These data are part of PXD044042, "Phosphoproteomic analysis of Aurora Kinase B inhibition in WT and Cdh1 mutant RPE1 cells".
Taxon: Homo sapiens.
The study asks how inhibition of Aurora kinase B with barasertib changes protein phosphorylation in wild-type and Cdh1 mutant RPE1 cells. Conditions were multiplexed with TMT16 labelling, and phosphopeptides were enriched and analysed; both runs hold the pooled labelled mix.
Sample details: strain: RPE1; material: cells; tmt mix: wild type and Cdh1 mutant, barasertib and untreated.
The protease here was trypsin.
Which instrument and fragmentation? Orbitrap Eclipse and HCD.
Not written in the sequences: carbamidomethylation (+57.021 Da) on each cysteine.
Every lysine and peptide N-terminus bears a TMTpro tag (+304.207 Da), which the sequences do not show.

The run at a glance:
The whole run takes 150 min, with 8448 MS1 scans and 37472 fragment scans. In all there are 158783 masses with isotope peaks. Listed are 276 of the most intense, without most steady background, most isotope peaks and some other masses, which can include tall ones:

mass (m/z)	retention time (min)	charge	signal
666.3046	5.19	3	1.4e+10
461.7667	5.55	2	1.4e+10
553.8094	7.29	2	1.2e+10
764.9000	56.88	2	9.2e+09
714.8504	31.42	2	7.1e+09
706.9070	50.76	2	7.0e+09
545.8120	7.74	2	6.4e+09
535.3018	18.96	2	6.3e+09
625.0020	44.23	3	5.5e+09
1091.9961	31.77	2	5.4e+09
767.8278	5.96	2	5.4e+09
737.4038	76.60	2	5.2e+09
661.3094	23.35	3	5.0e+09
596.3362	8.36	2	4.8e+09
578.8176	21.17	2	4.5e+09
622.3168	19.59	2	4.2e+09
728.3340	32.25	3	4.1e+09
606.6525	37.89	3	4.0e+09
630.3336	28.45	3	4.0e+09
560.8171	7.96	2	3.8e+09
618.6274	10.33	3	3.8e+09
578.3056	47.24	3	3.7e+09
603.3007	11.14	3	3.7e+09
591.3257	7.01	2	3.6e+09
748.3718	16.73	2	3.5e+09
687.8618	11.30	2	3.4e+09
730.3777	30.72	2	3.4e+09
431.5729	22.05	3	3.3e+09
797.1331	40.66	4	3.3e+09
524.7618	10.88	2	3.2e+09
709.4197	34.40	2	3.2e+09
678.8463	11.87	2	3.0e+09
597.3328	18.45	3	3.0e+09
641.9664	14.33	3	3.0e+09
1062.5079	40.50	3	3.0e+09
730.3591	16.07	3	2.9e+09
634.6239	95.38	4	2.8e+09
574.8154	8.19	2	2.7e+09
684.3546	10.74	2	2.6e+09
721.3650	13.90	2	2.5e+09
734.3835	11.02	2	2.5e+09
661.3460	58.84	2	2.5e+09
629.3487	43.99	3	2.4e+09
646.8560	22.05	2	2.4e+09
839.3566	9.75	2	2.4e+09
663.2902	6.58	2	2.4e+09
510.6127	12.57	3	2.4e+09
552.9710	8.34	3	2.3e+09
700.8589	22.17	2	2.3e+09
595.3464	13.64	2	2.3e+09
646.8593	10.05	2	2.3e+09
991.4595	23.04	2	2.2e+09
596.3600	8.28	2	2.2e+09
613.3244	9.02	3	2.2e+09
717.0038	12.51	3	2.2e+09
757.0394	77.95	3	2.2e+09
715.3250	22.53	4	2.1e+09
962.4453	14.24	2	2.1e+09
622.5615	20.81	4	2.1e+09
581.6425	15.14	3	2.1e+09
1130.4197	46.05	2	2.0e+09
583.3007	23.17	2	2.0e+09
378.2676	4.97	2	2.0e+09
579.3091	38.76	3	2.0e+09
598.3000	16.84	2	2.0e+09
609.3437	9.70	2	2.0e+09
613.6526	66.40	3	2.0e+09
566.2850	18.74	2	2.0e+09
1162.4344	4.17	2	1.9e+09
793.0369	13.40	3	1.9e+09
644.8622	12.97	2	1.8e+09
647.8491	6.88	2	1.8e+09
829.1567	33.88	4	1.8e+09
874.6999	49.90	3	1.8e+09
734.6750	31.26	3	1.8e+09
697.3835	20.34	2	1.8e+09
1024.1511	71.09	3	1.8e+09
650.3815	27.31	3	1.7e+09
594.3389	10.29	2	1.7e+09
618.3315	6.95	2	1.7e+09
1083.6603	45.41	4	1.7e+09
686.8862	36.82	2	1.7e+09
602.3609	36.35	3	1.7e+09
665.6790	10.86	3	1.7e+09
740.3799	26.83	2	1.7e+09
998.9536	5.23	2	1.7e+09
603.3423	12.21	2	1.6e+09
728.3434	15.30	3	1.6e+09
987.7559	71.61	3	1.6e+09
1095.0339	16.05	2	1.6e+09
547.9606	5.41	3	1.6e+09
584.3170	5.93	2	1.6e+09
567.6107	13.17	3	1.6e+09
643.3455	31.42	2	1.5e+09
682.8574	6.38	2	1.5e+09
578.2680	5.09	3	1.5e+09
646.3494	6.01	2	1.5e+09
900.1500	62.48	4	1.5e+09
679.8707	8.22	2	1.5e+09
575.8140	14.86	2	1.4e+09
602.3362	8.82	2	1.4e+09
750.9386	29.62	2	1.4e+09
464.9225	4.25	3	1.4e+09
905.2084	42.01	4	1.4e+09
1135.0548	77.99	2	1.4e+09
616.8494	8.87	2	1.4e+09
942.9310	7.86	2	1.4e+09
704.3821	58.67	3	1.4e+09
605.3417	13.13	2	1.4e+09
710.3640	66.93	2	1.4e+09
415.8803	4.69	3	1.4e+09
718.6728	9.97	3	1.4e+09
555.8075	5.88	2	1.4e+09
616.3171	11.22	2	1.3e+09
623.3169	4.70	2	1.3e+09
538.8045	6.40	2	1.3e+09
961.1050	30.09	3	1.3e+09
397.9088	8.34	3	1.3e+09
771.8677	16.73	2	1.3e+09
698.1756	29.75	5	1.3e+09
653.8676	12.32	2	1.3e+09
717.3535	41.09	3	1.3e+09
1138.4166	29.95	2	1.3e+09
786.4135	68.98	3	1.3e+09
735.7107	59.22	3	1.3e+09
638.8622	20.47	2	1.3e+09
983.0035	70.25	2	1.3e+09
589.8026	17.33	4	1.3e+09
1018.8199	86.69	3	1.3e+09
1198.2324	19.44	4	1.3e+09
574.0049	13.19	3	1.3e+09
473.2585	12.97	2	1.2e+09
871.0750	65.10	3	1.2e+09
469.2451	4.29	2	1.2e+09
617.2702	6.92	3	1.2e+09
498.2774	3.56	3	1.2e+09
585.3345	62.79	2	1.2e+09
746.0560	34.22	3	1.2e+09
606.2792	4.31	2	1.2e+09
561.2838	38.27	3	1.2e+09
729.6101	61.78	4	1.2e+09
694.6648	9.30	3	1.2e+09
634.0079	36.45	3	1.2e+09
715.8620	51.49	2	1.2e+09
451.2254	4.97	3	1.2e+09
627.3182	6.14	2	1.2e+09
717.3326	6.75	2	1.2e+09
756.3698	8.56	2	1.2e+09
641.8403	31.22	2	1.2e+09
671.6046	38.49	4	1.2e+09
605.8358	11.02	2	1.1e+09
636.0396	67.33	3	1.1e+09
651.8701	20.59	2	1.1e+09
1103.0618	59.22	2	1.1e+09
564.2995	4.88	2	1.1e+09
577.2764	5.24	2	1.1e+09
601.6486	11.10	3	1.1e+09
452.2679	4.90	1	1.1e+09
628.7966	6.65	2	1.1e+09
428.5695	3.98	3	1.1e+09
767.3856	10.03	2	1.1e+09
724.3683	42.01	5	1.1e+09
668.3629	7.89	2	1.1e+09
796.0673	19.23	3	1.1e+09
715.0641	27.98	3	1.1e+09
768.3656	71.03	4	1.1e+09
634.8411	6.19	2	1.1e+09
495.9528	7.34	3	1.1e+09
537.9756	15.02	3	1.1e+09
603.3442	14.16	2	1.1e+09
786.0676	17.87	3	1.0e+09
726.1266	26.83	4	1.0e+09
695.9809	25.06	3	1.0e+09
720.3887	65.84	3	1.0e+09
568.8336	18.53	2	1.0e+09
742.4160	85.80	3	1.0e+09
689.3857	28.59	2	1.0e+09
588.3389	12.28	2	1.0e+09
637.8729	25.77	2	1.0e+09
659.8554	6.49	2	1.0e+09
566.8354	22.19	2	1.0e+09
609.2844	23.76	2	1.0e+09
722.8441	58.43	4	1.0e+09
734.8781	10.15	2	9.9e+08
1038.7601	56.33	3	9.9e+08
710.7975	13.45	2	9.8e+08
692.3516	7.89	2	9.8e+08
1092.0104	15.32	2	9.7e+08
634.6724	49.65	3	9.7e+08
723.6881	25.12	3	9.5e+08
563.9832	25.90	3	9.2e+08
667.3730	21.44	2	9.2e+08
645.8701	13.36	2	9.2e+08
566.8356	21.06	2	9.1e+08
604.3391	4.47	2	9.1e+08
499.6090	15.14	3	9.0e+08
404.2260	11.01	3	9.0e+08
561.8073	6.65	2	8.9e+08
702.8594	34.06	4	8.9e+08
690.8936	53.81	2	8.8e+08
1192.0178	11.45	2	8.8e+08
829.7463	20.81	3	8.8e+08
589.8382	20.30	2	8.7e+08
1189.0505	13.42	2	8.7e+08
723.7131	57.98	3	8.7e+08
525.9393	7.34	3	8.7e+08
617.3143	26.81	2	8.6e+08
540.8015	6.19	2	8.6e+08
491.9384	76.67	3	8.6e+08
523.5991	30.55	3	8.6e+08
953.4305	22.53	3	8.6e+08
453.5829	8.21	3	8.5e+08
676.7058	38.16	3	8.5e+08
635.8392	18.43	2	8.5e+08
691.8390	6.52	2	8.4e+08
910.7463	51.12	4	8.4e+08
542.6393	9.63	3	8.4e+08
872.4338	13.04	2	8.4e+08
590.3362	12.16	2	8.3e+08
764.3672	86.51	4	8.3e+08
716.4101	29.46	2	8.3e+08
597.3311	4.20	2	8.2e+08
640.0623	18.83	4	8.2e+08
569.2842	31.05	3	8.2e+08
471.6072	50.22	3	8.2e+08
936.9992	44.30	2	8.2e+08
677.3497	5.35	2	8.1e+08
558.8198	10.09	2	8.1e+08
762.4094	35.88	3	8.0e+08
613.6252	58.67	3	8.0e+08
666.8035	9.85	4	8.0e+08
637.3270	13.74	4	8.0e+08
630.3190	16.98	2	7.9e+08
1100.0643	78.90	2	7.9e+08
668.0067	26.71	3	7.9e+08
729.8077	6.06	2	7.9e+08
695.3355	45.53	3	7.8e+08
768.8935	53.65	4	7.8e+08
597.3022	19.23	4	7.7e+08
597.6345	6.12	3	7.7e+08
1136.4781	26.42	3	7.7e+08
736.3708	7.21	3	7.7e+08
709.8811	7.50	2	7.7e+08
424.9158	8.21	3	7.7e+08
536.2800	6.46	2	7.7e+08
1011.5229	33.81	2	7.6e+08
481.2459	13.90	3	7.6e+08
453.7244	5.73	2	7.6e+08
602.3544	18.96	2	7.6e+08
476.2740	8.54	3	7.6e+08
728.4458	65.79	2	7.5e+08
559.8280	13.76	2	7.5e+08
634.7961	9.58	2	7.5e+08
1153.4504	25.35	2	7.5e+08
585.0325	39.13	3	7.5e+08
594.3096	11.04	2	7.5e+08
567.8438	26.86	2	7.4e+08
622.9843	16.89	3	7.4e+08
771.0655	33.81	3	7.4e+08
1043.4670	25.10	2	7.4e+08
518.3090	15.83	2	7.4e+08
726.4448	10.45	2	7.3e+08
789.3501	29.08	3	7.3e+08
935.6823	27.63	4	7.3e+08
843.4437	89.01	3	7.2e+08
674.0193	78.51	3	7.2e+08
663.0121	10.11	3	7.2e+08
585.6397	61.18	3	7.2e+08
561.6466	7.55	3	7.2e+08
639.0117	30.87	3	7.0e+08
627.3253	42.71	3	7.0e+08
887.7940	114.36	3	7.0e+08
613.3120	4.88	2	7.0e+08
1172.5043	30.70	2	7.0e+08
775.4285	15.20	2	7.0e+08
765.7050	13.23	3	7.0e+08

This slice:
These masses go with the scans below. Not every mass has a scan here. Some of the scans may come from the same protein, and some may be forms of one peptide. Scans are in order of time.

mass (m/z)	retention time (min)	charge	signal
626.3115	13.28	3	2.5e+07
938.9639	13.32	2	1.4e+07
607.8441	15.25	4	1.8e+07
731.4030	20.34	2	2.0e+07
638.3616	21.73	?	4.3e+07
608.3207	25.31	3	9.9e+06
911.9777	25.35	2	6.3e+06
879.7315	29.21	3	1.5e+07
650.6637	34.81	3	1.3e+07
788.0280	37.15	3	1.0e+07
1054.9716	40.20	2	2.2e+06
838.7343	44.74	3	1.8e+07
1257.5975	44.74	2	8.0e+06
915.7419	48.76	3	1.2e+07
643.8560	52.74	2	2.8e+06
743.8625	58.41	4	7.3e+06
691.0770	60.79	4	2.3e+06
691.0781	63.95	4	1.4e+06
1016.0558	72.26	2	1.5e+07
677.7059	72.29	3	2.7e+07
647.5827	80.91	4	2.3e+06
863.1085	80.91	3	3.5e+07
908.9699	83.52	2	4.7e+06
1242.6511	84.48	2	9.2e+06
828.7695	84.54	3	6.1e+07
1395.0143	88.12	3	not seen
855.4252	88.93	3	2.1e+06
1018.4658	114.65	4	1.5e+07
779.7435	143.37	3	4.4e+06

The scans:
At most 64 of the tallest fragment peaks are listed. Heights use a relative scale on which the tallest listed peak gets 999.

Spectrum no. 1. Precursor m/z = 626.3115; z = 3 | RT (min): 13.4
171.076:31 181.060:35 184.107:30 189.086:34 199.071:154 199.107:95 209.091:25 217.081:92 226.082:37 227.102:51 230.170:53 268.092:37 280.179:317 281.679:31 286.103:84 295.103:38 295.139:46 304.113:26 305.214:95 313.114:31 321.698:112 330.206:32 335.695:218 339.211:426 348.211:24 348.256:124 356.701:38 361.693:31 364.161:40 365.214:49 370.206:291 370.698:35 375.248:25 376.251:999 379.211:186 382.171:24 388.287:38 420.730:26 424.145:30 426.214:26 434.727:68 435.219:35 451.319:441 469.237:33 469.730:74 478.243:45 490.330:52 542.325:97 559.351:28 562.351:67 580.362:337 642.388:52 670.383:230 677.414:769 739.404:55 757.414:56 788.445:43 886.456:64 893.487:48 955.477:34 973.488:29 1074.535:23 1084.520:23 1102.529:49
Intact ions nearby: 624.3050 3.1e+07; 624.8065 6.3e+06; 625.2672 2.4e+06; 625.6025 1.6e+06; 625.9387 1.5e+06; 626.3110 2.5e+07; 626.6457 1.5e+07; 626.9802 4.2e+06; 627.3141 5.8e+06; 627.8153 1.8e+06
Ion assignments: b1 = 376.251; y3 = 677.414; y1 = 451.319; y3²⁺ = 339.211; y2 = 580.362; b4-H3PO4 = 670.383; internal-SE-H2O = 199.071; a1 = 348.256; b3-H3PO4 = 542.325; internal-EP-CO = 199.107; whole tag = 305.214; internal-SE = 217.081; internal-SES-H2O = 286.103; y2-H2O = 562.351; b6-H3PO4 = 886.456; b5-H3PO4 = 757.414; internal-EP = 227.102; b8-H3PO4 = 1102.529; y5 = 893.487; y4-H2O = 788.445; internal-SE-CO = 189.086; y3-H2O²⁺ = 330.206; y2-H2O²⁺ = 281.679; b7-H3PO4 = 973.488; internal-SES = 304.113; internal-EP-H2O = 209.091
Proposed peptides: {"APS[Phospho]QSESEPEK": "90%", "APSQS[Phospho]ESEPEK": "10%"}

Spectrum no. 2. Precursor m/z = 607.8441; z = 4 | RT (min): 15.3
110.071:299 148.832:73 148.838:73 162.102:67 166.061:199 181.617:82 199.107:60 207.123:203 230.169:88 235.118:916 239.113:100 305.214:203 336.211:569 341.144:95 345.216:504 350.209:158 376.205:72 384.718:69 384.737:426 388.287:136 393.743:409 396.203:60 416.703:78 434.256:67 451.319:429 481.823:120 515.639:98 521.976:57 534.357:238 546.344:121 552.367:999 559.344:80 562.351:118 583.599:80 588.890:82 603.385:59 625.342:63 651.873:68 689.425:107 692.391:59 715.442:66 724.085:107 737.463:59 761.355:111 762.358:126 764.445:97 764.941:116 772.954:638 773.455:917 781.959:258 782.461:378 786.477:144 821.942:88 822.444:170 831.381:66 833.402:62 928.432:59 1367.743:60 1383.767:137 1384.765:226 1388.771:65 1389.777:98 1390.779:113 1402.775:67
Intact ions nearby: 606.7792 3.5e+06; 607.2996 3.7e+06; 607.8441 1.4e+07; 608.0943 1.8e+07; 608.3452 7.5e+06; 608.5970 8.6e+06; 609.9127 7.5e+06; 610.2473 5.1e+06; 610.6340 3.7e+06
Ion assignments: y2 = 552.367; b8-H3PO4²⁺ M+1 = 773.455; internal-PH = 235.118; b8-H3PO4²⁺ = 772.954; y3-H2O²⁺ = 336.211; y3²⁺ = 345.216; y1 = 451.319; y4-H2O²⁺ = 384.737; y4²⁺ = 393.743; immonium H = 110.071; y2-H2O = 534.357; internal-PH-CO = 207.123; whole tag = 305.214; b8²⁺ M+1 = 822.444; y4 = 786.477; b4-H3PO4²⁺ = 546.344; b3-H3PO4²⁺ = 481.823; y3 = 689.425; internal-HT = 239.113; internal-PQD = 341.144; b8²⁺ = 821.942; b5²⁺ = 651.873; b7-H3PO4²⁺ = 715.442
Proposed peptides: {"RKS[Phospho]ELPQDPHTK": "99%"}

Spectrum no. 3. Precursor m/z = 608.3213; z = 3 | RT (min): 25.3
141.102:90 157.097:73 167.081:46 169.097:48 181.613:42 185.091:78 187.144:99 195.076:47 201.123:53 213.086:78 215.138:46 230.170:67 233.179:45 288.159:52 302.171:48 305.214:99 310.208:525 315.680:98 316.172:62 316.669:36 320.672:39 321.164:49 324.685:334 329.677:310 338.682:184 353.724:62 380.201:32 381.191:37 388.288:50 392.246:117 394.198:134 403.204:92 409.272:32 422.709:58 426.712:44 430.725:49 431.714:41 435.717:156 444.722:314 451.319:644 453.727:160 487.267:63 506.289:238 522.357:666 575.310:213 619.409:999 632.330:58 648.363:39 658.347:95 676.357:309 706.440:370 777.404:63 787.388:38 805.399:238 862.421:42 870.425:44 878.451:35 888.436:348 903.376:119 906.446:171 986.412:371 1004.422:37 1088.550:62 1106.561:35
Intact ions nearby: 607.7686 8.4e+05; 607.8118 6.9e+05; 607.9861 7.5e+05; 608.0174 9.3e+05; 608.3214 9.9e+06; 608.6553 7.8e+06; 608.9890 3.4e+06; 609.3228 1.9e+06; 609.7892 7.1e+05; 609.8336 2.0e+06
Ion assignments: y3 = 619.409; y2 = 522.357; y1 = 451.319; y3²⁺ = 310.208; b6-H2O = 986.412; y4 = 706.440; b4-H3PO4 = 676.357; b5-H3PO4 = 805.399; b2 = 506.289; b3-H3PO4 = 575.310; b6-H3PO4 = 906.446; b5 = 903.376; b1 = 392.246; whole tag = 305.214; internal-TL-CO = 187.144; internal-PA-CO = 141.102; internal-SP = 185.091; internal-SP-CO = 157.097; y4²⁺ = 353.724; internal-LS = 201.123; internal-TLS = 302.171; internal-PA = 169.097; internal-SP-H2O = 167.081; internal-TL = 215.138; b6 = 1004.422; b8-H3PO4 = 1106.561
Proposed peptides: {"SNS[Phospho]TETLSPAK": "95%"}

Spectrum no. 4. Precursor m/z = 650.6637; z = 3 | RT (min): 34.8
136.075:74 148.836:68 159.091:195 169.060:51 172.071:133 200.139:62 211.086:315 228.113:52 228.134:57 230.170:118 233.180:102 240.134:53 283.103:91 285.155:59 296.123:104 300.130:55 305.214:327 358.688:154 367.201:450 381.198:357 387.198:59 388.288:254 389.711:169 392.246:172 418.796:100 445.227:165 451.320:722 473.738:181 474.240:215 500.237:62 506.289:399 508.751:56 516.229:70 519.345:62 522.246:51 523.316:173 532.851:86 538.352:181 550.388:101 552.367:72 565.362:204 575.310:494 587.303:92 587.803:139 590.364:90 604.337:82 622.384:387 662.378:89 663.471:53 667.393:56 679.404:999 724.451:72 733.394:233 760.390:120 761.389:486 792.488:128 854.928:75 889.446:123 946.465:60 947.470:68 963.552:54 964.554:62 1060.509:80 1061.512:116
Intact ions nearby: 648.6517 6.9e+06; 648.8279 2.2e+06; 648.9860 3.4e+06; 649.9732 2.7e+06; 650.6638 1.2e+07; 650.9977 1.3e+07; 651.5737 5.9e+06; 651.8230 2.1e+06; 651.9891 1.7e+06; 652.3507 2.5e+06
Ion assignments: y4 = 679.404; y1 = 451.320; b3-H3PO4 = 575.310; b4-H3PO4 = 761.389; b2 = 506.289; y3 = 622.384; whole tag = 305.214; y2 = 565.362; immonium W = 159.091; b1 = 392.246; internal-GN = 172.071; y5 = 792.488; b5-H3PO4 = 889.446; y4-NH3 = 662.378; b7-H3PO4 = 1060.509; b6-H3PO4 M+1 = 947.470; y7 M+1 = 964.554; internal-NL-CO = 200.139; b6-H3PO4 = 946.465; internal-GNL = 285.155; internal-NL = 228.134; internal-QGN = 300.130; y7 = 963.552
Proposed peptides: {"SNS[Phospho]WQGNLGGNK": "99%"}

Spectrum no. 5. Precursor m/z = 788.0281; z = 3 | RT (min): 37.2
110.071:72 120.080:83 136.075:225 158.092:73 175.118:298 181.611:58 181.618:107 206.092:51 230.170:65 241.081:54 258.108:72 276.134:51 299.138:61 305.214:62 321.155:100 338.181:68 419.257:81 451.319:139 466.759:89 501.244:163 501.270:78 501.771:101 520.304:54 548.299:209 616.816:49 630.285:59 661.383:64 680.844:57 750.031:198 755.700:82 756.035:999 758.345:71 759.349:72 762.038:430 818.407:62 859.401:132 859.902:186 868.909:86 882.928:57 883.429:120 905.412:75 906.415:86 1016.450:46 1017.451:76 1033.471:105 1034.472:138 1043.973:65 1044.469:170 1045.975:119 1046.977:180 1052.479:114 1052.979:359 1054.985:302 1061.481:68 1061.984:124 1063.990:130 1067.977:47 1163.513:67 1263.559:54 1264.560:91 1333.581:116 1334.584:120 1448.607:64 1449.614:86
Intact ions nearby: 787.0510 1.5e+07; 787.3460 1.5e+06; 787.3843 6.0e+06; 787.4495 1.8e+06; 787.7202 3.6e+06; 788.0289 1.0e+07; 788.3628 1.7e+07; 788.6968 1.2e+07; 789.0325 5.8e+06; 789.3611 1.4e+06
Ion assignments: y1 = 175.118; immonium Y = 136.075; b2 = 548.299; y3 = 501.244; y7 = 1033.471; y2-NH3 = 321.155; b5²⁺ = 466.759; y6 M+1 = 906.415; immonium F = 120.080; b1 = 419.257; b6-H3PO4²⁺ = 501.270; y6 = 905.412; y1-NH3 = 158.092; y5 = 758.345; y2 = 338.181; b3 = 661.383; whole tag = 305.214; y4 = 630.285; a2 = 520.304; y9 = 1263.559; y7-NH3 = 1016.450
Proposed peptides: {"NELRDS[Phospho]TEQFQEYYR": "99%"}

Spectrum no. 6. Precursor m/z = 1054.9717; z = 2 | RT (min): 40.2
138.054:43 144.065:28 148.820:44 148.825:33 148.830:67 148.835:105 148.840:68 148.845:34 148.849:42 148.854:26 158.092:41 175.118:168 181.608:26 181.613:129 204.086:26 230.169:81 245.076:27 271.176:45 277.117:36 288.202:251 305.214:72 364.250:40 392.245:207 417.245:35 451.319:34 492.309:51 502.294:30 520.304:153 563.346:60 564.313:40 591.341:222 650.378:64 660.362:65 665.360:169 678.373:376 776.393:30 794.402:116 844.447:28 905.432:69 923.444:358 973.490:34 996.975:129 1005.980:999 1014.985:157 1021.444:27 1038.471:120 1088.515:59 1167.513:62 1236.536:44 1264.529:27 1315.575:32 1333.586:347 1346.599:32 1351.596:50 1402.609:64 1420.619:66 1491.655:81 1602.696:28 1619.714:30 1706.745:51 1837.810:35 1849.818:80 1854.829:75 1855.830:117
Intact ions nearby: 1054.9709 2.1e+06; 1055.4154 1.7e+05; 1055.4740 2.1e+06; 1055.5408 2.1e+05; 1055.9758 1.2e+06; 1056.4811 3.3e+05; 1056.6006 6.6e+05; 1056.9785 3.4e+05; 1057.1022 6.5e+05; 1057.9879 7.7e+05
Ion assignments: precursor-H3PO4²⁺ = 1005.980; b4 = 678.373; y7 = 923.444; y11-H3PO4 = 1333.586; y2 = 288.202; b3 = 591.341; b1 = 392.245; y5 = 665.360; y1 = 175.118; b2 = 520.304; y8 = 1038.471; y6 = 794.402; y13-H3PO4 = 1491.655; whole tag = 305.214; y7-H2O = 905.432; y12-H3PO4 = 1420.619; b4-H2O = 660.362; a4 = 650.378; y9 = 1167.513; a3 = 563.346; b8-H3PO4 = 1088.515; a2 = 492.309; y2-NH3 = 271.176; y10-H3PO4 = 1236.536; y1-NH3 = 158.092; a1 = 364.250; y4 = 564.313; internal-FE = 277.117; y3 = 417.245; b7-H3PO4 = 973.490; b10-H3PO4 = 1346.599; y14-H3PO4 = 1619.714; b2-H2O = 502.294; y6-H2O = 776.393; b6-H3PO4 = 844.447; internal-ED = 245.076; y8-NH3 = 1021.444
Proposed peptides: {"SQASPS[Phospho]EDEETFELR": "95%"}

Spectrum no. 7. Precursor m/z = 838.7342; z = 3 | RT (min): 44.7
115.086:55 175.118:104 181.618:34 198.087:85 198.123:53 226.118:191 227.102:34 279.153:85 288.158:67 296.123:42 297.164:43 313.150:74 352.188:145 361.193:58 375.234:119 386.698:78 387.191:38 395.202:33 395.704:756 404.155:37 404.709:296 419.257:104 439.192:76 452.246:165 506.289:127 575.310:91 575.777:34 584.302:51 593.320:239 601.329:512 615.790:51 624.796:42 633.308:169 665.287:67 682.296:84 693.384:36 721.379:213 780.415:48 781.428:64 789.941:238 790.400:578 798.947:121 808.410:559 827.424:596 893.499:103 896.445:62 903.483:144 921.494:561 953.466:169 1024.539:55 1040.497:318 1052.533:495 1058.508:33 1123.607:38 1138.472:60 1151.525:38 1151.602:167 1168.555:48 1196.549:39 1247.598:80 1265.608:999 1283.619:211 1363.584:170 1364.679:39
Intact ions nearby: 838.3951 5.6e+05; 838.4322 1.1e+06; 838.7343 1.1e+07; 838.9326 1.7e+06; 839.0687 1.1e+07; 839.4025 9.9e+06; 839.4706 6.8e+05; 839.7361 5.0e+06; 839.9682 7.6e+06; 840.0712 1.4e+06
Ion assignments: y12-H3PO4 = 1265.608; y7 = 827.424; b5-H2O = 790.400; b6 = 921.494; b5 = 808.410; y5 = 601.329; b7 = 1052.533; y10-H3PO4 = 1040.497; b3 = 593.320; b4 = 721.379; internal-PQ = 226.118; y12 = 1363.584; y9-H3PO4 = 953.466; y12-H3PO4²⁺ = 633.308; b8 = 1151.602; b6-H2O = 903.483; b2 = 506.289; y3 = 375.234; b1 = 419.257; y1 = 175.118; a6 = 893.499; b3-H2O = 575.310; y12²⁺ = 682.296; internal-PQS = 313.150; y8-H3PO4 = 896.445; y10 = 1138.472; a7 = 1024.539; internal-PQ-CO = 198.123; y5-NH3 = 584.302; y11-H3PO4 = 1168.555; a5 = 780.415; y13-H3PO4 = 1364.679; a8 = 1123.607; a4 = 693.384; internal-PE = 227.102
Proposed peptides: {"NSSQSLMVPQSGS[Phospho]PEPESIR": "99%"}

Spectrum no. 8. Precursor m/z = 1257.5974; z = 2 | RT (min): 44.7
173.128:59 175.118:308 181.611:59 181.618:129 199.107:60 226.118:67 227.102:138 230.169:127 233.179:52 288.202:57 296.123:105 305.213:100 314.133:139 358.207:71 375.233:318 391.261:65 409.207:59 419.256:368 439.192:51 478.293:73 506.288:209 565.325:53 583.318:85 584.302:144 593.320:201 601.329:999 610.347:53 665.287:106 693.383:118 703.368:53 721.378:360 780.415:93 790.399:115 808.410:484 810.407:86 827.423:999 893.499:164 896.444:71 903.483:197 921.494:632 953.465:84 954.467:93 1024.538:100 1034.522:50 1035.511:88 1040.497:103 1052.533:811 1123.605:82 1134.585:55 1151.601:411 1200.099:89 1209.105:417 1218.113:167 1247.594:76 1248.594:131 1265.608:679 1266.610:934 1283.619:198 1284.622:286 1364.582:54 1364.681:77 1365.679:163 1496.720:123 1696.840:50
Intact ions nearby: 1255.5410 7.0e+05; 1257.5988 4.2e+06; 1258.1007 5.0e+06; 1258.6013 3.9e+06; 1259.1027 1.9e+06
The same neutral mass as scan 7, at another charge and at about the same time. The peaks in common include that scan's b5, b6, b7, b8, y1, y3, y5 and y7.
Ion assignments: y7 = 827.423; y5 = 601.329; y12-H3PO4 M+1 = 1266.610; b7 = 1052.533; y12-H3PO4 = 1265.608; b6 = 921.494; b5 = 808.410; b8 = 1151.601; b1 = 419.256; b4 = 721.378; y3 = 375.233; y1 = 175.118; b2 = 506.288; b3 = 593.320; b6-H2O = 903.483; a6 = 893.499; y5-NH3 = 584.302; internal-PES = 314.133; internal-PE = 227.102; precursor-H2O²⁺ = 1248.594; a4 = 693.383; b5-H2O = 790.399; internal-PES-H2O = 296.123; y10-H3PO4 = 1040.497; whole tag = 305.213; a7 = 1024.538; y9-H3PO4 M+1 = 954.467; a5 = 780.415; b7-NH3 = 1035.511; y5-H2O = 583.318; y9-H3PO4 = 953.465; a8 = 1123.605; y13-H3PO4 = 1364.681; a2 = 478.293; y3-NH3 = 358.207; y8-H3PO4 = 896.444; internal-PQ = 226.118; a1 = 391.261; internal-PE-CO = 199.107; y2 = 288.202; b8-NH3 = 1134.585; b4-H2O = 703.368; a3 = 565.325; b7-H2O = 1034.522
Proposed peptides: {"NSSQSLMVPQSGS[Phospho]PEPESIR": "98%"}

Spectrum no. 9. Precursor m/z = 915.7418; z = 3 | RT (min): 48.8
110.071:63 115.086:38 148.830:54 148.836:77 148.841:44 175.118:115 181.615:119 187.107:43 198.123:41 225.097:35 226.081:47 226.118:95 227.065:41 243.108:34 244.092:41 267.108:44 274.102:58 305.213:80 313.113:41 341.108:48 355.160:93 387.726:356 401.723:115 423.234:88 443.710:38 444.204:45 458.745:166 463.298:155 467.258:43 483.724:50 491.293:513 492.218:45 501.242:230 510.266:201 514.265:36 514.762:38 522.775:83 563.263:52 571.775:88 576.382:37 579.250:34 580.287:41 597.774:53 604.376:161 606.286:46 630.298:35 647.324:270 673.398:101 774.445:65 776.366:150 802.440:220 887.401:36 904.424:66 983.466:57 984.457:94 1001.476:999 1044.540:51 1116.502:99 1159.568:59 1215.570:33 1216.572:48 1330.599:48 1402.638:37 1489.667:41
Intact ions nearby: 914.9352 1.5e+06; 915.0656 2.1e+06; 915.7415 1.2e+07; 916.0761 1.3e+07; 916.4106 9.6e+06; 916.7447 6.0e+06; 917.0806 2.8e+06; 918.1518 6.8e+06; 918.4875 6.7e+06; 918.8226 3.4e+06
Ion assignments: y8 = 1001.476; b1 = 491.293; y5 = 647.324; y8²⁺ = 501.242; b4-H3PO4 = 802.440; y4 = 510.266; b2 = 604.376; a1 = 463.298; y6 = 776.366; y1 = 175.118; b3-H3PO4 = 673.398; y9 = 1116.502; internal-PQ = 226.118; y8-NH3 = 984.457; internal-PQE = 355.160; y3 = 423.234; whole tag = 305.213; y7 = 904.424; immonium H = 110.071; b7-H3PO4 = 1159.568; internal-DSA = 274.102; y8-H2O = 983.466; b6-H3PO4 = 1044.540; y11 = 1330.599; y10 M+1 = 1216.572; internal-EN-H2O = 226.081; internal-PQEH = 492.218; y7-NH3²⁺ = 444.204; internal-EH = 267.108; internal-PQ-CO = 198.123; internal-EN = 244.092; y7-H2O²⁺ = 443.710; a2 = 576.382; y7-NH3 = 887.401; internal-HS = 225.097; y5-NH3 = 630.298; internal-PQEHS = 579.250; internal-NQ = 243.108; y10 = 1215.570
Proposed peptides: {"WIS[Phospho]ENQDSADVDPQEHSFTR": "99%"}

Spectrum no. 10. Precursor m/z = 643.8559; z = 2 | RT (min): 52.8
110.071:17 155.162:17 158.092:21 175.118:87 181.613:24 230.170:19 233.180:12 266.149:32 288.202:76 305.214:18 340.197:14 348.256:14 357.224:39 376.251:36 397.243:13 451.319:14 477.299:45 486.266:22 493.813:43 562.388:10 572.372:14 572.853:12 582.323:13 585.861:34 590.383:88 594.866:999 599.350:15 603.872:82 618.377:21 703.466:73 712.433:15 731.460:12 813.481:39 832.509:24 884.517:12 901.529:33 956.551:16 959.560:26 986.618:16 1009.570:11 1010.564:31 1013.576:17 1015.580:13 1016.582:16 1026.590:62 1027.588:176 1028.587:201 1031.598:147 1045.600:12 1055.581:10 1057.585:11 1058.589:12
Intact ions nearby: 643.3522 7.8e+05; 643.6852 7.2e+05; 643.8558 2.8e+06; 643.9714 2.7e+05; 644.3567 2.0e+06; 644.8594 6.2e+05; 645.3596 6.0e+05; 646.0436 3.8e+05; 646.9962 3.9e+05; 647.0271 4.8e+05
Ion assignments: precursor-H3PO4²⁺ = 594.866; b3 = 590.383; y1 = 175.118; y2 = 288.202; b4 = 703.466; b2 = 477.299; y7-H3PO4 = 813.481; y3-H3PO4 = 357.224; b1 = 376.251; b6-H3PO4 = 901.529; b5 = 832.509; y4-H3PO4 = 486.266; y1-NH3 = 158.092; whole tag = 305.214; y6-H3PO4 = 712.433; y5-H3PO4 = 599.350; b3-H2O = 572.372; a1 = 348.256; a3 = 562.388
Proposed peptides: {"ATLLES[Phospho]IR": "99%"}

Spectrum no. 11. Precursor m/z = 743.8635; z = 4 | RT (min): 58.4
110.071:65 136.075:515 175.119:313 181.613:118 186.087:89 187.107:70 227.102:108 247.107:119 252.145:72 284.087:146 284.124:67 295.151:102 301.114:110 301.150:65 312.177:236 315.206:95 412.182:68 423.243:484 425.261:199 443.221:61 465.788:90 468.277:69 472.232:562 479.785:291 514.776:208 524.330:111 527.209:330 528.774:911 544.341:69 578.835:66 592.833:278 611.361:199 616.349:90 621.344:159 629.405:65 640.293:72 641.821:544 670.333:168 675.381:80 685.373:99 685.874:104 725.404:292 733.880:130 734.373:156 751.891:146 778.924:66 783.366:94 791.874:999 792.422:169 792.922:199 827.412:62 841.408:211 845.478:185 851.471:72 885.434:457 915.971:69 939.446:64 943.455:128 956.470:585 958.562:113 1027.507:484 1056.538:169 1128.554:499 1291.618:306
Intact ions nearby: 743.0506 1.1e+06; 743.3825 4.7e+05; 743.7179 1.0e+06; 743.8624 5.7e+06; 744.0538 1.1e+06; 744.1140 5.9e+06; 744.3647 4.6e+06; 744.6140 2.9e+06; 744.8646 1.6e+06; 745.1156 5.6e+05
Ion assignments: b11²⁺ = 791.874; b6²⁺ = 528.774; y8 = 956.470; b5²⁺ = 472.232; b8²⁺ = 641.821; immonium Y = 136.075; y10 = 1128.554; y9 = 1027.507; b5-H3PO4²⁺ = 423.243; y7 = 885.434; internal-PEGQD = 527.209; y1 = 175.119; y11 = 1291.618; y6 = 725.404; b6-H3PO4²⁺ = 479.785; b8-H3PO4²⁺ = 592.833; y2 = 312.177; b12²⁺ = 841.408; b12-H3PO4²⁺ M+1 = 792.922; y3 = 425.261; y5 = 611.361; b5-H3PO4 = 845.478; b6 = 1056.538; b12-H3PO4²⁺ = 792.422; b9²⁺ = 670.333; b9-H3PO4²⁺ = 621.344; b5 = 943.455; b6-H3PO4 = 958.562; y4 = 524.330; internal-GQD = 301.114; internal-PE = 227.102; b10-H3PO4²⁺ M+1 = 685.874; y2-NH3 = 295.151; b10-H3PO4²⁺ = 685.373; b3-H3PO4²⁺ = 315.206; b11-NH3²⁺ = 783.366; internal-GQ = 186.087; internal-SV = 187.107; internal-PEGQ = 412.182; internal-PEG = 284.124; b3-H3PO4 = 629.405; immonium H = 110.071; internal-NSV = 301.150; y8-NH3 = 939.446; y7²⁺ = 443.221
Proposed peptides: {"RVS[Phospho]TDLPEGQDVYTAACNSVIHR": "95%"}

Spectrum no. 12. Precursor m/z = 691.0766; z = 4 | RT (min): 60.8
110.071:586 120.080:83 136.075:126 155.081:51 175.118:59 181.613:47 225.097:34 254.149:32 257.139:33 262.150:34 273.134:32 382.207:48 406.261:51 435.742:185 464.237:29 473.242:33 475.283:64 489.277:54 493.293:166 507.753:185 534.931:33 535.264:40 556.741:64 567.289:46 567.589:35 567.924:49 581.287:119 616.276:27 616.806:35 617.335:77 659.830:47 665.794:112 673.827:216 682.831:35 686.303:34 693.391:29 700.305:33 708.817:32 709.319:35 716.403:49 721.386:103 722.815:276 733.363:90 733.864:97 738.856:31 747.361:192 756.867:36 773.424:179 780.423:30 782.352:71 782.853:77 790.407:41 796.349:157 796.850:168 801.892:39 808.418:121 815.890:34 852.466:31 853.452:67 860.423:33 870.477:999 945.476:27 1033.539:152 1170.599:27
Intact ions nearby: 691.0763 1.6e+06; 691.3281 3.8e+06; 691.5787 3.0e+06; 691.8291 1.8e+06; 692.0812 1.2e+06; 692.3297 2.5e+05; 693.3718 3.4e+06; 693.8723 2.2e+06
Ion assignments: y8 = 870.477; immonium H = 110.071; b10²⁺ = 722.815; b10-H3PO4²⁺ = 673.827; b11-H3PO4²⁺ = 747.361; y8²⁺ = 435.742; b7-H3PO4²⁺ = 507.753; y7 = 773.424; b11²⁺ M+1 = 796.850; b2 = 493.293; b11²⁺ = 796.349; y9 = 1033.539; immonium Y = 136.075; b5 = 808.418; b8-H3PO4²⁺ = 581.287; b9²⁺ = 665.794; b4 = 721.386; immonium F = 120.080; y5 = 617.335; y8-NH3 = 853.452; b2-H2O = 475.283; b7²⁺ = 556.741; y1 = 175.118; y4 = 489.277; b1 = 406.261; internal-PG = 155.081; y6 = 716.403; internal-PGVQ = 382.207; b5-H2O = 790.407; b9-H3PO4²⁺ = 616.806; internal-SH = 225.097; y2 = 262.150; b12-H3PO4²⁺ = 815.890; b6²⁺ = 473.242; internal-PGV = 254.149; y8-H2O = 852.466; a5 = 780.423; a4 = 693.391; b6-H2O²⁺ = 464.237; b6 = 945.476; y10 = 1170.599
Proposed peptides: {"TSPMSHS[Phospho]FANFHYPGVQNLSR": "98%"}

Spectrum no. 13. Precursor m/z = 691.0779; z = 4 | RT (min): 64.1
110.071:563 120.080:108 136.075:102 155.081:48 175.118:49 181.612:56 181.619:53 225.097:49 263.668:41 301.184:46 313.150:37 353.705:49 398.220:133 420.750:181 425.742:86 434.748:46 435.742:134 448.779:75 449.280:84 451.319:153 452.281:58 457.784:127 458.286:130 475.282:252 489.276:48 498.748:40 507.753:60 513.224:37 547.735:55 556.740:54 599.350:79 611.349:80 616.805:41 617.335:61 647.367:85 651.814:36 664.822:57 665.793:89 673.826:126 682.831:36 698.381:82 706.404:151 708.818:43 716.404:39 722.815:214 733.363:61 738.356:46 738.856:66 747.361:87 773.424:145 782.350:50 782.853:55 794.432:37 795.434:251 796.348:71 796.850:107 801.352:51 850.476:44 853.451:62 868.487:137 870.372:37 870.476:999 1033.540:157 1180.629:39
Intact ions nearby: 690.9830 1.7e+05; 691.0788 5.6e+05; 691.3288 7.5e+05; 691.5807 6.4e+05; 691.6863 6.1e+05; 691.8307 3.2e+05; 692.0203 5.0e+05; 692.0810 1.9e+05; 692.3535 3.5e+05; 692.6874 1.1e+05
The same precursor as scan 12, but 3 min later. A modification may sit on another residue here, which would move the fragments between the two sites. The peaks in common include that scan's y1, y4, y5, y6, y7, y8, y8²⁺ and y9.
Ion assignments: y8 = 870.476; immonium H = 110.071; b2-H3PO4 = 475.282; b10²⁺ = 722.815; y9 = 1033.540; y7 = 773.424; y8²⁺ = 435.742; b10-H3PO4²⁺ = 673.826; immonium F = 120.080; b11²⁺ M+1 = 796.850; immonium Y = 136.075; b9²⁺ = 665.793; b11-H3PO4²⁺ = 747.361; b11²⁺ = 796.348; y8-NH3 = 853.451; y5 = 617.335; b7-H3PO4²⁺ = 507.753; b7-H2O²⁺ = 547.735; b7²⁺ = 556.740; b4 = 801.352; y1 = 175.118; internal-SH = 225.097; y4 = 489.276; internal-PG = 155.081; b9-H3PO4²⁺ = 616.805; y6 = 716.404; b5-H2O = 870.372; b6²⁺ = 513.224
Proposed peptides: {"TS[Phospho]PMSHSFANFHYPGVQNLSR": "75%", "T[Phospho]SPMSHSFANFHYPGVQNLSR": "20%"}

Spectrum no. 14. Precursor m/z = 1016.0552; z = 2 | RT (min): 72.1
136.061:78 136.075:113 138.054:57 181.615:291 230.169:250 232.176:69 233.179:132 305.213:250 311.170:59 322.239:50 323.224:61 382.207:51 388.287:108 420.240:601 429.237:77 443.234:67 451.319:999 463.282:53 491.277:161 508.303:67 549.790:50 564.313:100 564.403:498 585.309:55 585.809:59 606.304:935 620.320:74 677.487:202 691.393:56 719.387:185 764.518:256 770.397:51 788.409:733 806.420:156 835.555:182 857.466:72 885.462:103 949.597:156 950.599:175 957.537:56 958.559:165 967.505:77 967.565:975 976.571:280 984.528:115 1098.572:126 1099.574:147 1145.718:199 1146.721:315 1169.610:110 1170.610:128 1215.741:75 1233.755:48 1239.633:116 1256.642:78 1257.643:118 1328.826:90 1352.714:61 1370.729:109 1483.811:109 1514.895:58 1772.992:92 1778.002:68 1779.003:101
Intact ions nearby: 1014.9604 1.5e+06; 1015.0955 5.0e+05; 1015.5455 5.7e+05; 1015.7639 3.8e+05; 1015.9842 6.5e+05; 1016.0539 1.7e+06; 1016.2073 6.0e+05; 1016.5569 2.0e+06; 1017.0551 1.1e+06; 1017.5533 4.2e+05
Ion assignments: y1 = 451.319; b3 = 606.304; b5-H3PO4 = 788.409; b1 = 420.240; y2 = 564.403; y4 = 764.518; whole tag = 305.213; y3 = 677.487; y8 = 1145.718; b4 = 719.387; y5 = 835.555; y6 M+1 = 950.599; b2 = 491.277; y6 = 949.597; b8-H3PO4 M+1 = 1099.574; b9-H3PO4 M+1 = 1170.610; b8-H3PO4 = 1098.572; b10-H3PO4 M+1 = 1257.643; b7-H3PO4 = 984.528; b9-H3PO4 = 1169.610; b6-H3PO4 = 885.462; b10-H3PO4 = 1256.642; internal-PVN = 311.170; a4 = 691.393; a2 = 463.282; internal-PVNA = 382.207
Proposed peptides: {"DADLS[Phospho]PVNASIIK": "99%"}

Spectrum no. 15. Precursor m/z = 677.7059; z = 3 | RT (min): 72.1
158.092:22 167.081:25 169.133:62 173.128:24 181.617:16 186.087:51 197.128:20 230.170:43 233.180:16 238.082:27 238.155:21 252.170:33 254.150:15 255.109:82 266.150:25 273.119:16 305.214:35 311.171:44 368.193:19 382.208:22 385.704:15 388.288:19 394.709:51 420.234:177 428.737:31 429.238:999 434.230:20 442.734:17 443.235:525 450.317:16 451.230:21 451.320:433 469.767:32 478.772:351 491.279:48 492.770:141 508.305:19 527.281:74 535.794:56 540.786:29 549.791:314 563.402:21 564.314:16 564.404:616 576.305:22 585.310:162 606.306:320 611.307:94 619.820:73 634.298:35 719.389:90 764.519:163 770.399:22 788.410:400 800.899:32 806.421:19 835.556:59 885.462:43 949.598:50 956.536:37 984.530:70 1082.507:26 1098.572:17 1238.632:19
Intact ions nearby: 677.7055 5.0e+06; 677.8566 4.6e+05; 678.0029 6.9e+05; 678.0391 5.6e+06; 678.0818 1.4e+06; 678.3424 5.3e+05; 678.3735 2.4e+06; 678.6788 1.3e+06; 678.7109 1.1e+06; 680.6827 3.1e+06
The same neutral mass as scan 14, in a different charge state and at about the same time. The peaks in common include that scan's b2, b3, b4, y1, y2, y4, y5 and y6.
Ion assignments: y2 = 564.404; y1 = 451.320; b5-H3PO4 = 788.410; b3 = 606.306; y4 = 764.519; b4 = 719.389; internal-NAS-H2O = 255.109; b7-H3PO4 = 984.530; y5 = 835.556; y6 = 949.598; b2 = 491.279; internal-PVN = 311.171; b6-H3PO4 = 885.462; whole tag = 305.214; b7 = 1082.507; internal-PVNA = 382.208; b8-H3PO4 = 1098.572; internal-NAS = 273.119
Proposed peptides: {"DADLS[Phospho]PVNASIIK": "99%"}

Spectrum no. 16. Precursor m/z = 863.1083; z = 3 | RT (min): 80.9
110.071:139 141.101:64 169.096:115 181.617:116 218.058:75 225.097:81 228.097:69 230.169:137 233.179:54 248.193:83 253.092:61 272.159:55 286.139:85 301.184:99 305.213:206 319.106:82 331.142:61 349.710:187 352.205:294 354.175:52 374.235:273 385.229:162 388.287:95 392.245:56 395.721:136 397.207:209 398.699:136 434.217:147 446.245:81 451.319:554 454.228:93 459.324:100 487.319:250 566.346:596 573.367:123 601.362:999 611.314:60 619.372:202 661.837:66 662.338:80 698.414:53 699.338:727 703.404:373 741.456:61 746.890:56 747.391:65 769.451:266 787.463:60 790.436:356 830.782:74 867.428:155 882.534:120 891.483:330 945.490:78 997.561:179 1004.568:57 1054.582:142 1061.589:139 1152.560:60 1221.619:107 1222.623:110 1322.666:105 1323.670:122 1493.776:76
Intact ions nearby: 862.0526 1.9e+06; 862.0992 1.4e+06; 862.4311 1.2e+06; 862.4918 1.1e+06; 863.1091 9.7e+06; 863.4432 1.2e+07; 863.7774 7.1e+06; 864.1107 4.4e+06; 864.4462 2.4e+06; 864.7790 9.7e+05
Ion assignments: b3-H3PO4 = 601.362; b3 = 699.338; y2 = 566.346; y1 = 451.319; y3 = 703.404; y4 = 790.436; y5 = 891.483; y3²⁺ = 352.205; b5-H3PO4 = 769.451; b2-H3PO4 = 487.319; internal-PALD = 397.207; whole tag = 305.213; b7-H3PO4 = 997.561; b5 = 867.428; b8-H3PO4 = 1054.582; y7 = 1061.589; immonium H = 110.071; y4²⁺ = 395.721; y9 M+1 = 1323.670; b6-H3PO4 = 882.534; internal-PA = 169.096; y8 M+1 = 1222.623; y8 = 1221.619; y9 = 1322.666; internal-PALDG = 454.228; internal-LDG = 286.139; internal-TCG = 319.106; internal-SH = 225.097; y5²⁺ = 446.245; y9²⁺ M+1 = 662.338; internal-CG = 218.058; y9²⁺ = 661.837; y11²⁺ M+1 = 747.391; internal-PA-CO = 141.101; internal-CGL = 331.142; internal-HD = 253.092; y8²⁺ = 611.314; b8 = 1152.560; y6 = 1004.568; y11²⁺ = 746.890; internal-GLT = 272.159; b4-H3PO4 = 698.414
Proposed peptides: {"S[Phospho]LNPALDGLTCGLTSHDK": "99%"}

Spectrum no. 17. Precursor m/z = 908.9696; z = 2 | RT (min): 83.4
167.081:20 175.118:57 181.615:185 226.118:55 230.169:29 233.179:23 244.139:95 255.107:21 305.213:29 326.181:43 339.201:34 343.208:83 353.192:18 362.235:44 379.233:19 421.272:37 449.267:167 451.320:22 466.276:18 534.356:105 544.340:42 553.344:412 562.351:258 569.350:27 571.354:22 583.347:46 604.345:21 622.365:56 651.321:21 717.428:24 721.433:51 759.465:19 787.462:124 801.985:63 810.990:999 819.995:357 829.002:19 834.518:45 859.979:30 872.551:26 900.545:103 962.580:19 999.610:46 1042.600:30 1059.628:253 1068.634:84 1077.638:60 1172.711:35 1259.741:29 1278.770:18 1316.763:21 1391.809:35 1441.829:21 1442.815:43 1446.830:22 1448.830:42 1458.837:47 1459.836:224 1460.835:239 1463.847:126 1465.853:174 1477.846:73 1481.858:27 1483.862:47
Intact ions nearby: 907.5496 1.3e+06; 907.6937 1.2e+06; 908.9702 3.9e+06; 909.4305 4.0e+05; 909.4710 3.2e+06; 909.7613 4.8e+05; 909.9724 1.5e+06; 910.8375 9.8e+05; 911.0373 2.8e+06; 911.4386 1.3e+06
Ion assignments: y5-H3PO4 = 553.344; b3 = 562.351; b2 = 449.267; b5 = 787.462; a3 = 534.356; b6 = 900.545; y2-H3PO4 = 244.139; b8-H3PO4 = 1068.634; y3-H3PO4 = 343.208; y1 = 175.118; b7 = 999.610; b1 = 362.235; b3-H2O = 544.340; a2 = 421.272; internal-LPQ = 339.201; precursor-H3PO4²⁺ = 859.979; whole tag = 305.213; a6 = 872.551; y5 = 651.321; a5 = 759.465; b10-H3PO4 = 1278.770
Proposed peptides: {"GSLPQLVS[Phospho]PIVS[Phospho]R": "99%"}

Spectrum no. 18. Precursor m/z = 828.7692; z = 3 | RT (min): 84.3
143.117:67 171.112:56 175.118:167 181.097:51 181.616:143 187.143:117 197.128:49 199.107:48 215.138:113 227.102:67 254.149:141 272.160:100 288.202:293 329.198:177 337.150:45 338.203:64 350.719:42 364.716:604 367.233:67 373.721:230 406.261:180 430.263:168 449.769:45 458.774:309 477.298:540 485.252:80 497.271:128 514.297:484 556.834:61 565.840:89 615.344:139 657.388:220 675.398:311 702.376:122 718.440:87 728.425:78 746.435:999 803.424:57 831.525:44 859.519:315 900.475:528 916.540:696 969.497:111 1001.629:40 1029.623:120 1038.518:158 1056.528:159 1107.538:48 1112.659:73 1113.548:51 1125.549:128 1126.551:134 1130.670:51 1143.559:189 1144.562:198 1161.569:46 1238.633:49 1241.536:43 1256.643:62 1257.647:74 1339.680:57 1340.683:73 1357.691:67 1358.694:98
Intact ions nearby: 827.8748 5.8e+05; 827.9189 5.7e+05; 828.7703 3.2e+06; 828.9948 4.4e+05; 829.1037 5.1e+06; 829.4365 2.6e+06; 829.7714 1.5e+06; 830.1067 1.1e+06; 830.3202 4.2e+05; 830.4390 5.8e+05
Ion assignments: b5 = 746.435; b7 = 916.540; b2 = 477.298; y8 = 900.475; y4 = 514.297; b6 = 859.519; b4 = 675.398; y2 = 288.202; b4-H2O = 657.388; y11-H3PO4 M+1 = 1144.562; y11-H3PO4 = 1143.559; b1 = 406.261; y1 = 175.118; y10-H3PO4 = 1056.528; internal-GIT-H2O = 254.149; y5 = 615.344; y4-NH3 = 497.271; y6 = 702.376; b8 = 1029.623; internal-IT-CO = 187.143; internal-IT = 215.138; y9-H3PO4 = 969.497; internal-GIT = 272.160; y13-H3PO4 M+1 = 1358.694; a5 = 718.440; y9-H3PO4²⁺ = 485.252; b5-H2O = 728.425; y12-H3PO4 M+1 = 1257.647; b9-H2O = 1112.659; y13-H3PO4 = 1357.691; internal-PE = 227.102; internal-LG-CO = 143.117; y12-H3PO4 = 1256.643; y7 = 803.424; internal-LG = 171.112; internal-PT-H2O = 181.097; b9 = 1130.670; internal-IT-H2O = 197.128; internal-PT = 199.107; a6 = 831.525; y11 = 1241.536; a8 = 1001.629
Proposed peptides: {"TAPTALGITLSSS[Phospho]PTSTPELR": "98%"}

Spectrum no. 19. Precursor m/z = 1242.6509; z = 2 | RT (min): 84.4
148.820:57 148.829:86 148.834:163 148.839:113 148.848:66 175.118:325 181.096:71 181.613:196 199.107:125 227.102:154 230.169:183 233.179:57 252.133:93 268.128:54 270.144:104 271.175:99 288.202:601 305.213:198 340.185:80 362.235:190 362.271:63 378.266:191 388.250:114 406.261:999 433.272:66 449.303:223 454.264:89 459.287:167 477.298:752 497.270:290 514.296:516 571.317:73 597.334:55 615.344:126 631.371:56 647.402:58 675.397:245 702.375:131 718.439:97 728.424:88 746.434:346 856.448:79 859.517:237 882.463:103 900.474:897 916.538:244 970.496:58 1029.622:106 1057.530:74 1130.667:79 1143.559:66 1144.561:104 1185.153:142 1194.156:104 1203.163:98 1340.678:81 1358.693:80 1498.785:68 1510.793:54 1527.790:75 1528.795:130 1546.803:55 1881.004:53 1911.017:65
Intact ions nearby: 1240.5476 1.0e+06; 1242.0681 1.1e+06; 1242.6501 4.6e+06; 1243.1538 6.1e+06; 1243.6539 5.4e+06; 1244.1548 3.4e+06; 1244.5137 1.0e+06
The same neutral mass as scan 18, at another charge and at about the same time. The peaks in common include scan 18's b8, b9, y1, y2, y4, y5, y6 and y8.
Ion assignments: b1 = 406.261; y8 = 900.474; b2 = 477.298; y2 = 288.202; y4 = 514.296; b5 = 746.434; y1 = 175.118; y4-NH3 = 497.270; b4 = 675.397; b7 = 916.538; b6 = 859.517; a2 = 449.303; whole tag = 305.213; a1 = 378.266; b2-H2O = 459.287; internal-PE = 227.102; y6 = 702.375; y15-H3PO4 M+1 = 1528.795; y5 = 615.344; internal-PT = 199.107; b8 = 1029.622; internal-APT = 270.144; y8-H2O = 882.463; y2-NH3 = 271.175; a5 = 718.439; internal-APT-H2O = 252.133; b5-H2O = 728.424; internal-PEL = 340.185; b9 = 1130.667; y15-H3PO4 = 1527.790; internal-PT-H2O = 181.096; y11-H3PO4 = 1143.559; a4 = 647.402; y5-H2O = 597.334
Proposed peptides: {"TAPTALGITLSSS[Phospho]PTSTPELR": "80%", "TAPTALGITLS[Phospho]SSPTSTPELR": "10%", "TAPTALGITLSS[Phospho]SPTSTPELR": "5%"}

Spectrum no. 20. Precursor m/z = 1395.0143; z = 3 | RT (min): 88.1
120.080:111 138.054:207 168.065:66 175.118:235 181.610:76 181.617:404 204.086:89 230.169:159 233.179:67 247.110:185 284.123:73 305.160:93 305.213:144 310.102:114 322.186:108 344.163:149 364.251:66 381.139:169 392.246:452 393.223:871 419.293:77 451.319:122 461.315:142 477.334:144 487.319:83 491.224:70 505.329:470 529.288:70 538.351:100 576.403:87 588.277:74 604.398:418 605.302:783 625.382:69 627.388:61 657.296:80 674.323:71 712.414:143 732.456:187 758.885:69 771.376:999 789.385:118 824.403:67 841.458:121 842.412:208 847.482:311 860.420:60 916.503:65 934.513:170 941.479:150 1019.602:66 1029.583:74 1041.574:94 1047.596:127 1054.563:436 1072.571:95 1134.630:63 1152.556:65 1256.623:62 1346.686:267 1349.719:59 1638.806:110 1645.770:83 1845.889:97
Ion assignments: whole tag = 305.213; y4 = 712.414; b1 = 461.315; y1 = 451.319; y5 = 841.458; immonium F = 120.080; y2 = 538.351; y7 = 1041.574; b7-H3PO4²⁺ = 529.288; b12-H3PO4²⁺ = 758.885; y3 = 625.382; b3-H3PO4 = 627.388
Proposed peptides: {"RPS[Phospho]QSSQVSEGSLSSFTFPLSGSSTSESLESSSK": "30%", "RPSQSS[Phospho]QVSEGSLSSFTFPLSGSSTSESLESSSK": "25%", "RPSQS[Phospho]SQVSEGSLSSFTFPLSGSSTSESLESSSK": "20%", "RPSQSSQVSEGS[Phospho]LSSFTFPLSGSSTSESLESSSK": "5%"}

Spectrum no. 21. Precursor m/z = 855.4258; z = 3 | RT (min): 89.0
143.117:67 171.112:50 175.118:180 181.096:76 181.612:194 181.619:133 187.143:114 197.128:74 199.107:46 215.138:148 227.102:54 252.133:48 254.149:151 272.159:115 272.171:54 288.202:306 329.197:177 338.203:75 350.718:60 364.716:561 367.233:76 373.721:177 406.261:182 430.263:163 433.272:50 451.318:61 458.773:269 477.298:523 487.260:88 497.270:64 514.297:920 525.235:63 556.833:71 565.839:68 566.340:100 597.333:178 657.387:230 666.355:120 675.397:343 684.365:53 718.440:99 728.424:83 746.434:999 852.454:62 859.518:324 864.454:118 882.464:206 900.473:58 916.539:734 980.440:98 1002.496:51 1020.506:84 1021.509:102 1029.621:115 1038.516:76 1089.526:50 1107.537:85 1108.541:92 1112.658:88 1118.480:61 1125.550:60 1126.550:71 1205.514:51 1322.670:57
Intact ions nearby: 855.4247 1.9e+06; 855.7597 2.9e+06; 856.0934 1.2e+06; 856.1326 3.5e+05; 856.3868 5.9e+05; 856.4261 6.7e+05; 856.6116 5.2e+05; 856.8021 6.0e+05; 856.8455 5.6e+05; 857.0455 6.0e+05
Against scan 18, the neutral mass is about 79.97 Da heavier. Shared peaks include that scan's b4, b5, b6, b7, b8, y1, y2 and y4. Moved by the same mass: scan 18's y8 to 980.440.
Ion assignments: b5 = 746.434; y4 = 514.297; b7 = 916.539; b2 = 477.298; b4 = 675.397; b6 = 859.518; y2 = 288.202; b4-H2O = 657.387; y8-H3PO4 = 882.464; b1 = 406.261; y1 = 175.118; y5-H3PO4 = 597.333; internal-GIT-H2O = 254.149; internal-IT = 215.138; b8 = 1029.621; internal-GIT = 272.159; internal-IT-CO = 187.143; a5 = 718.440; y8 = 980.440; b9-H2O = 1112.658; b5-H2O = 728.424; internal-PT-H2O = 181.096; internal-IT-H2O = 197.128; internal-LG-CO = 143.117; y4-NH3 = 497.270; y9-H3PO4²⁺ = 525.235; internal-PE = 227.102; y6-H3PO4 = 684.365; internal-LG = 171.112; internal-PT = 199.107
Proposed peptides: {"TAPTALGITLSSS[Phospho]PTST[Phospho]PELR": "80%", "TAPTALGITLSS[Phospho]SPTST[Phospho]PELR": "5%"}

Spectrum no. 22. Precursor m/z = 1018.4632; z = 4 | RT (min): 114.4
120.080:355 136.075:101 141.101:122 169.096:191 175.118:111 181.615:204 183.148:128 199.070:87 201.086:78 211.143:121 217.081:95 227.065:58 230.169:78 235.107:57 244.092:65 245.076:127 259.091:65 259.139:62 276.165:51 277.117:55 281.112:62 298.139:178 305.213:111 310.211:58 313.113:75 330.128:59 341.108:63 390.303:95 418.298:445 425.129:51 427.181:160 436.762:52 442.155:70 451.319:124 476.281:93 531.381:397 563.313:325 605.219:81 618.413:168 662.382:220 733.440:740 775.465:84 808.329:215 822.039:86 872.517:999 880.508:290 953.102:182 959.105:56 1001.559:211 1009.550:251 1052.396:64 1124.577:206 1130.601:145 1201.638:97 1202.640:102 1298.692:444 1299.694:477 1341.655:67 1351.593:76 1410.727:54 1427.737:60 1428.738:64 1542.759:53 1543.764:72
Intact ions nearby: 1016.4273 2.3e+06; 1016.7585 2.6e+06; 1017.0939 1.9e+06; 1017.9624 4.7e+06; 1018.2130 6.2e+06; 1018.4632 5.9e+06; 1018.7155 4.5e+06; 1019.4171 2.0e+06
Ion assignments: b1 = 418.298; y6 = 1124.577; y1 = 451.319; whole tag = 305.213; immonium Y = 136.075; a1 = 390.303
Proposed peptides: {"LAS[Phospho]GECKCEDTWSGCIMGDTGYY[Phospho]LPK": "15%", "LAS[Phospho]GECKCEDTWSGCIMGDTGY[Phospho]YLPK": "10%"}

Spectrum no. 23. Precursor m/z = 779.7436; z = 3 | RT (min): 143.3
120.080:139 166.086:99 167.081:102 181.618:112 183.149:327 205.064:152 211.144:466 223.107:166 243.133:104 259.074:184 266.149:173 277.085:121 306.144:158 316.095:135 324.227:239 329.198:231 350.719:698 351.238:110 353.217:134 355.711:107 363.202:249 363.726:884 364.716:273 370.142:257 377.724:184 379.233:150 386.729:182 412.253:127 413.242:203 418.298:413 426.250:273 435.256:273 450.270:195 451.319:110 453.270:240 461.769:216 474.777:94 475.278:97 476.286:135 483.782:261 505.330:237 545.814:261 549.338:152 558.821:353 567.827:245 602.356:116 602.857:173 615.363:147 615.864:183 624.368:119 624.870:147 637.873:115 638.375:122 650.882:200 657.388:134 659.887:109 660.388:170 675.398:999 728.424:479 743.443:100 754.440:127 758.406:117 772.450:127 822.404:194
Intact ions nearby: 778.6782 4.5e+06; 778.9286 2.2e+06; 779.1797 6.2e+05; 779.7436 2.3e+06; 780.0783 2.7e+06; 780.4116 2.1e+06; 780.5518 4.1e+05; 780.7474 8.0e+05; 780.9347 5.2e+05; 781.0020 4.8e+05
Ion assignments: b4-H3PO4 = 675.398; b1 = 418.298; y3 = 370.142; b2 = 505.330; y7 = 822.404; y2 = 223.107; y3-CH4SO = 306.144; immonium F = 120.080; b5-H3PO4 = 772.450; y7-CH4SO = 758.406; y1 = 166.086
Proposed peptides: {"LSTS[Phospho]PPPPAIAVPLLEM[Oxidation]GF": "80%", "LST[Phospho]SPPPPAIAVPLLEM[Oxidation]GF": "10%"}

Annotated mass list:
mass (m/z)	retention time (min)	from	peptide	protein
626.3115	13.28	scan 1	APS[Phospho]QSESEPEK (site uncertain)	MPDZ
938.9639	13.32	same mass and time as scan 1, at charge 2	APS[Phospho]QSESEPEK (site uncertain)	MPDZ
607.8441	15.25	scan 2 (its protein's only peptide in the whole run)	RKS[Phospho]ELPQDPHTK	PPP2R5C (rests on one peptide)
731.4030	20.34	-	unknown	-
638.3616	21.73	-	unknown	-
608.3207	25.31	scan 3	SNS[Phospho]TETLSPAK	ADAM22
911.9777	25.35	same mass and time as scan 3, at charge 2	SNS[Phospho]TETLSPAK	ADAM22
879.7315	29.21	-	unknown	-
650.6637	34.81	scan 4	SNS[Phospho]WQGNLGGNK	ADAM22
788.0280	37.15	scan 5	NELRDS[Phospho]TEQFQEYYR	WDR47
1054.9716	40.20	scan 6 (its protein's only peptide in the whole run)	SQASPS[Phospho]EDEETFELR	TNFAIP1 (rests on one peptide)
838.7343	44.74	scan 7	NSSQSLMVPQSGS[Phospho]PEPESIR	MPDZ
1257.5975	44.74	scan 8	NSSQSLMVPQSGS[Phospho]PEPESIR	MPDZ
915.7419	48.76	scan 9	WIS[Phospho]ENQDSADVDPQEHSFTR	HERC1
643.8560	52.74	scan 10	ATLLES[Phospho]IR	WASHC1 (or a close relative)
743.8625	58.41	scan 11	RVS[Phospho]TDLPEGQDVYTAACNSVIHR	HERC1
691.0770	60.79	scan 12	TSPMSHS[Phospho]FANFHYPGVQNLSR	WDR47
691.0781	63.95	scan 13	TS[Phospho]PMSHSFANFHYPGVQNLSR (site uncertain)	WDR47
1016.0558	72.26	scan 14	DADLS[Phospho]PVNASIIK	MPDZ
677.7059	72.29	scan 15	DADLS[Phospho]PVNASIIK	MPDZ
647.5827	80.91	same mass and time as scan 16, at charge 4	S[Phospho]LNPALDGLTCGLTSHDK	WDR47
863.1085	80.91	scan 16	S[Phospho]LNPALDGLTCGLTSHDK	WDR47
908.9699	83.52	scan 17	GSLPQLVS[Phospho]PIVS[Phospho]R	MPDZ
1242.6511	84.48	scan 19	TAPTALGITLSSS[Phospho]PTSTPELR (site uncertain)	MPDZ
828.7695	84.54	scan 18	TAPTALGITLSSS[Phospho]PTSTPELR	MPDZ
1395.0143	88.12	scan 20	RPS[Phospho]QSSQVSEGSLSSFTFPLSGSSTSESLESSSK (only a guess)	MPDZ, if the peptide is right
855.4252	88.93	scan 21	TAPTALGITLSSS[Phospho]PTST[Phospho]PELR (site uncertain)	MPDZ
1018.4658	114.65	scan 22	LAS[Phospho]GECKCEDTWSGCIMGDTGYY[Phospho]LPK (only a guess)	ADAM22, if the peptide is right
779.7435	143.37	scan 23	LSTS[Phospho]PPPPAIAVPLLEM[Oxidation]GF (site uncertain)	HERC1

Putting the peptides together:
- Scans 1, 7, 8, 14, 15, 17, 18, 19 and 21: 5 peptides of Multiple PDZ domain protein (MPDZ, O75970). These scans cover residues 223-235, 342-362, 479-491, 1281-1291 and 1583-1602 of its 2070 residues. Scan 20 may belong here too.
- Scans 3 and 4: 2 peptides of Disintegrin and metalloproteinase domain-containing protein 22 (ADAM22, Q9P0K1). These scans cover residues 832-843 and 855-865 of its 906 residues. Scan 22 may belong here too.
- Scans 5, 12, 13 and 16: 3 peptides of WD repeat-containing protein 47 (WDR47, O94967). These scans cover residues 312-329, 338-358 and 417-431 of its 919 residues.
- Scans 9, 11 and 23: 3 peptides of Probable E3 ubiquitin-protein ligase HERC1 (HERC1, Q15751). These scans cover residues 1326-1345, 1426-1448 and 2744-2762 of its 4861 residues.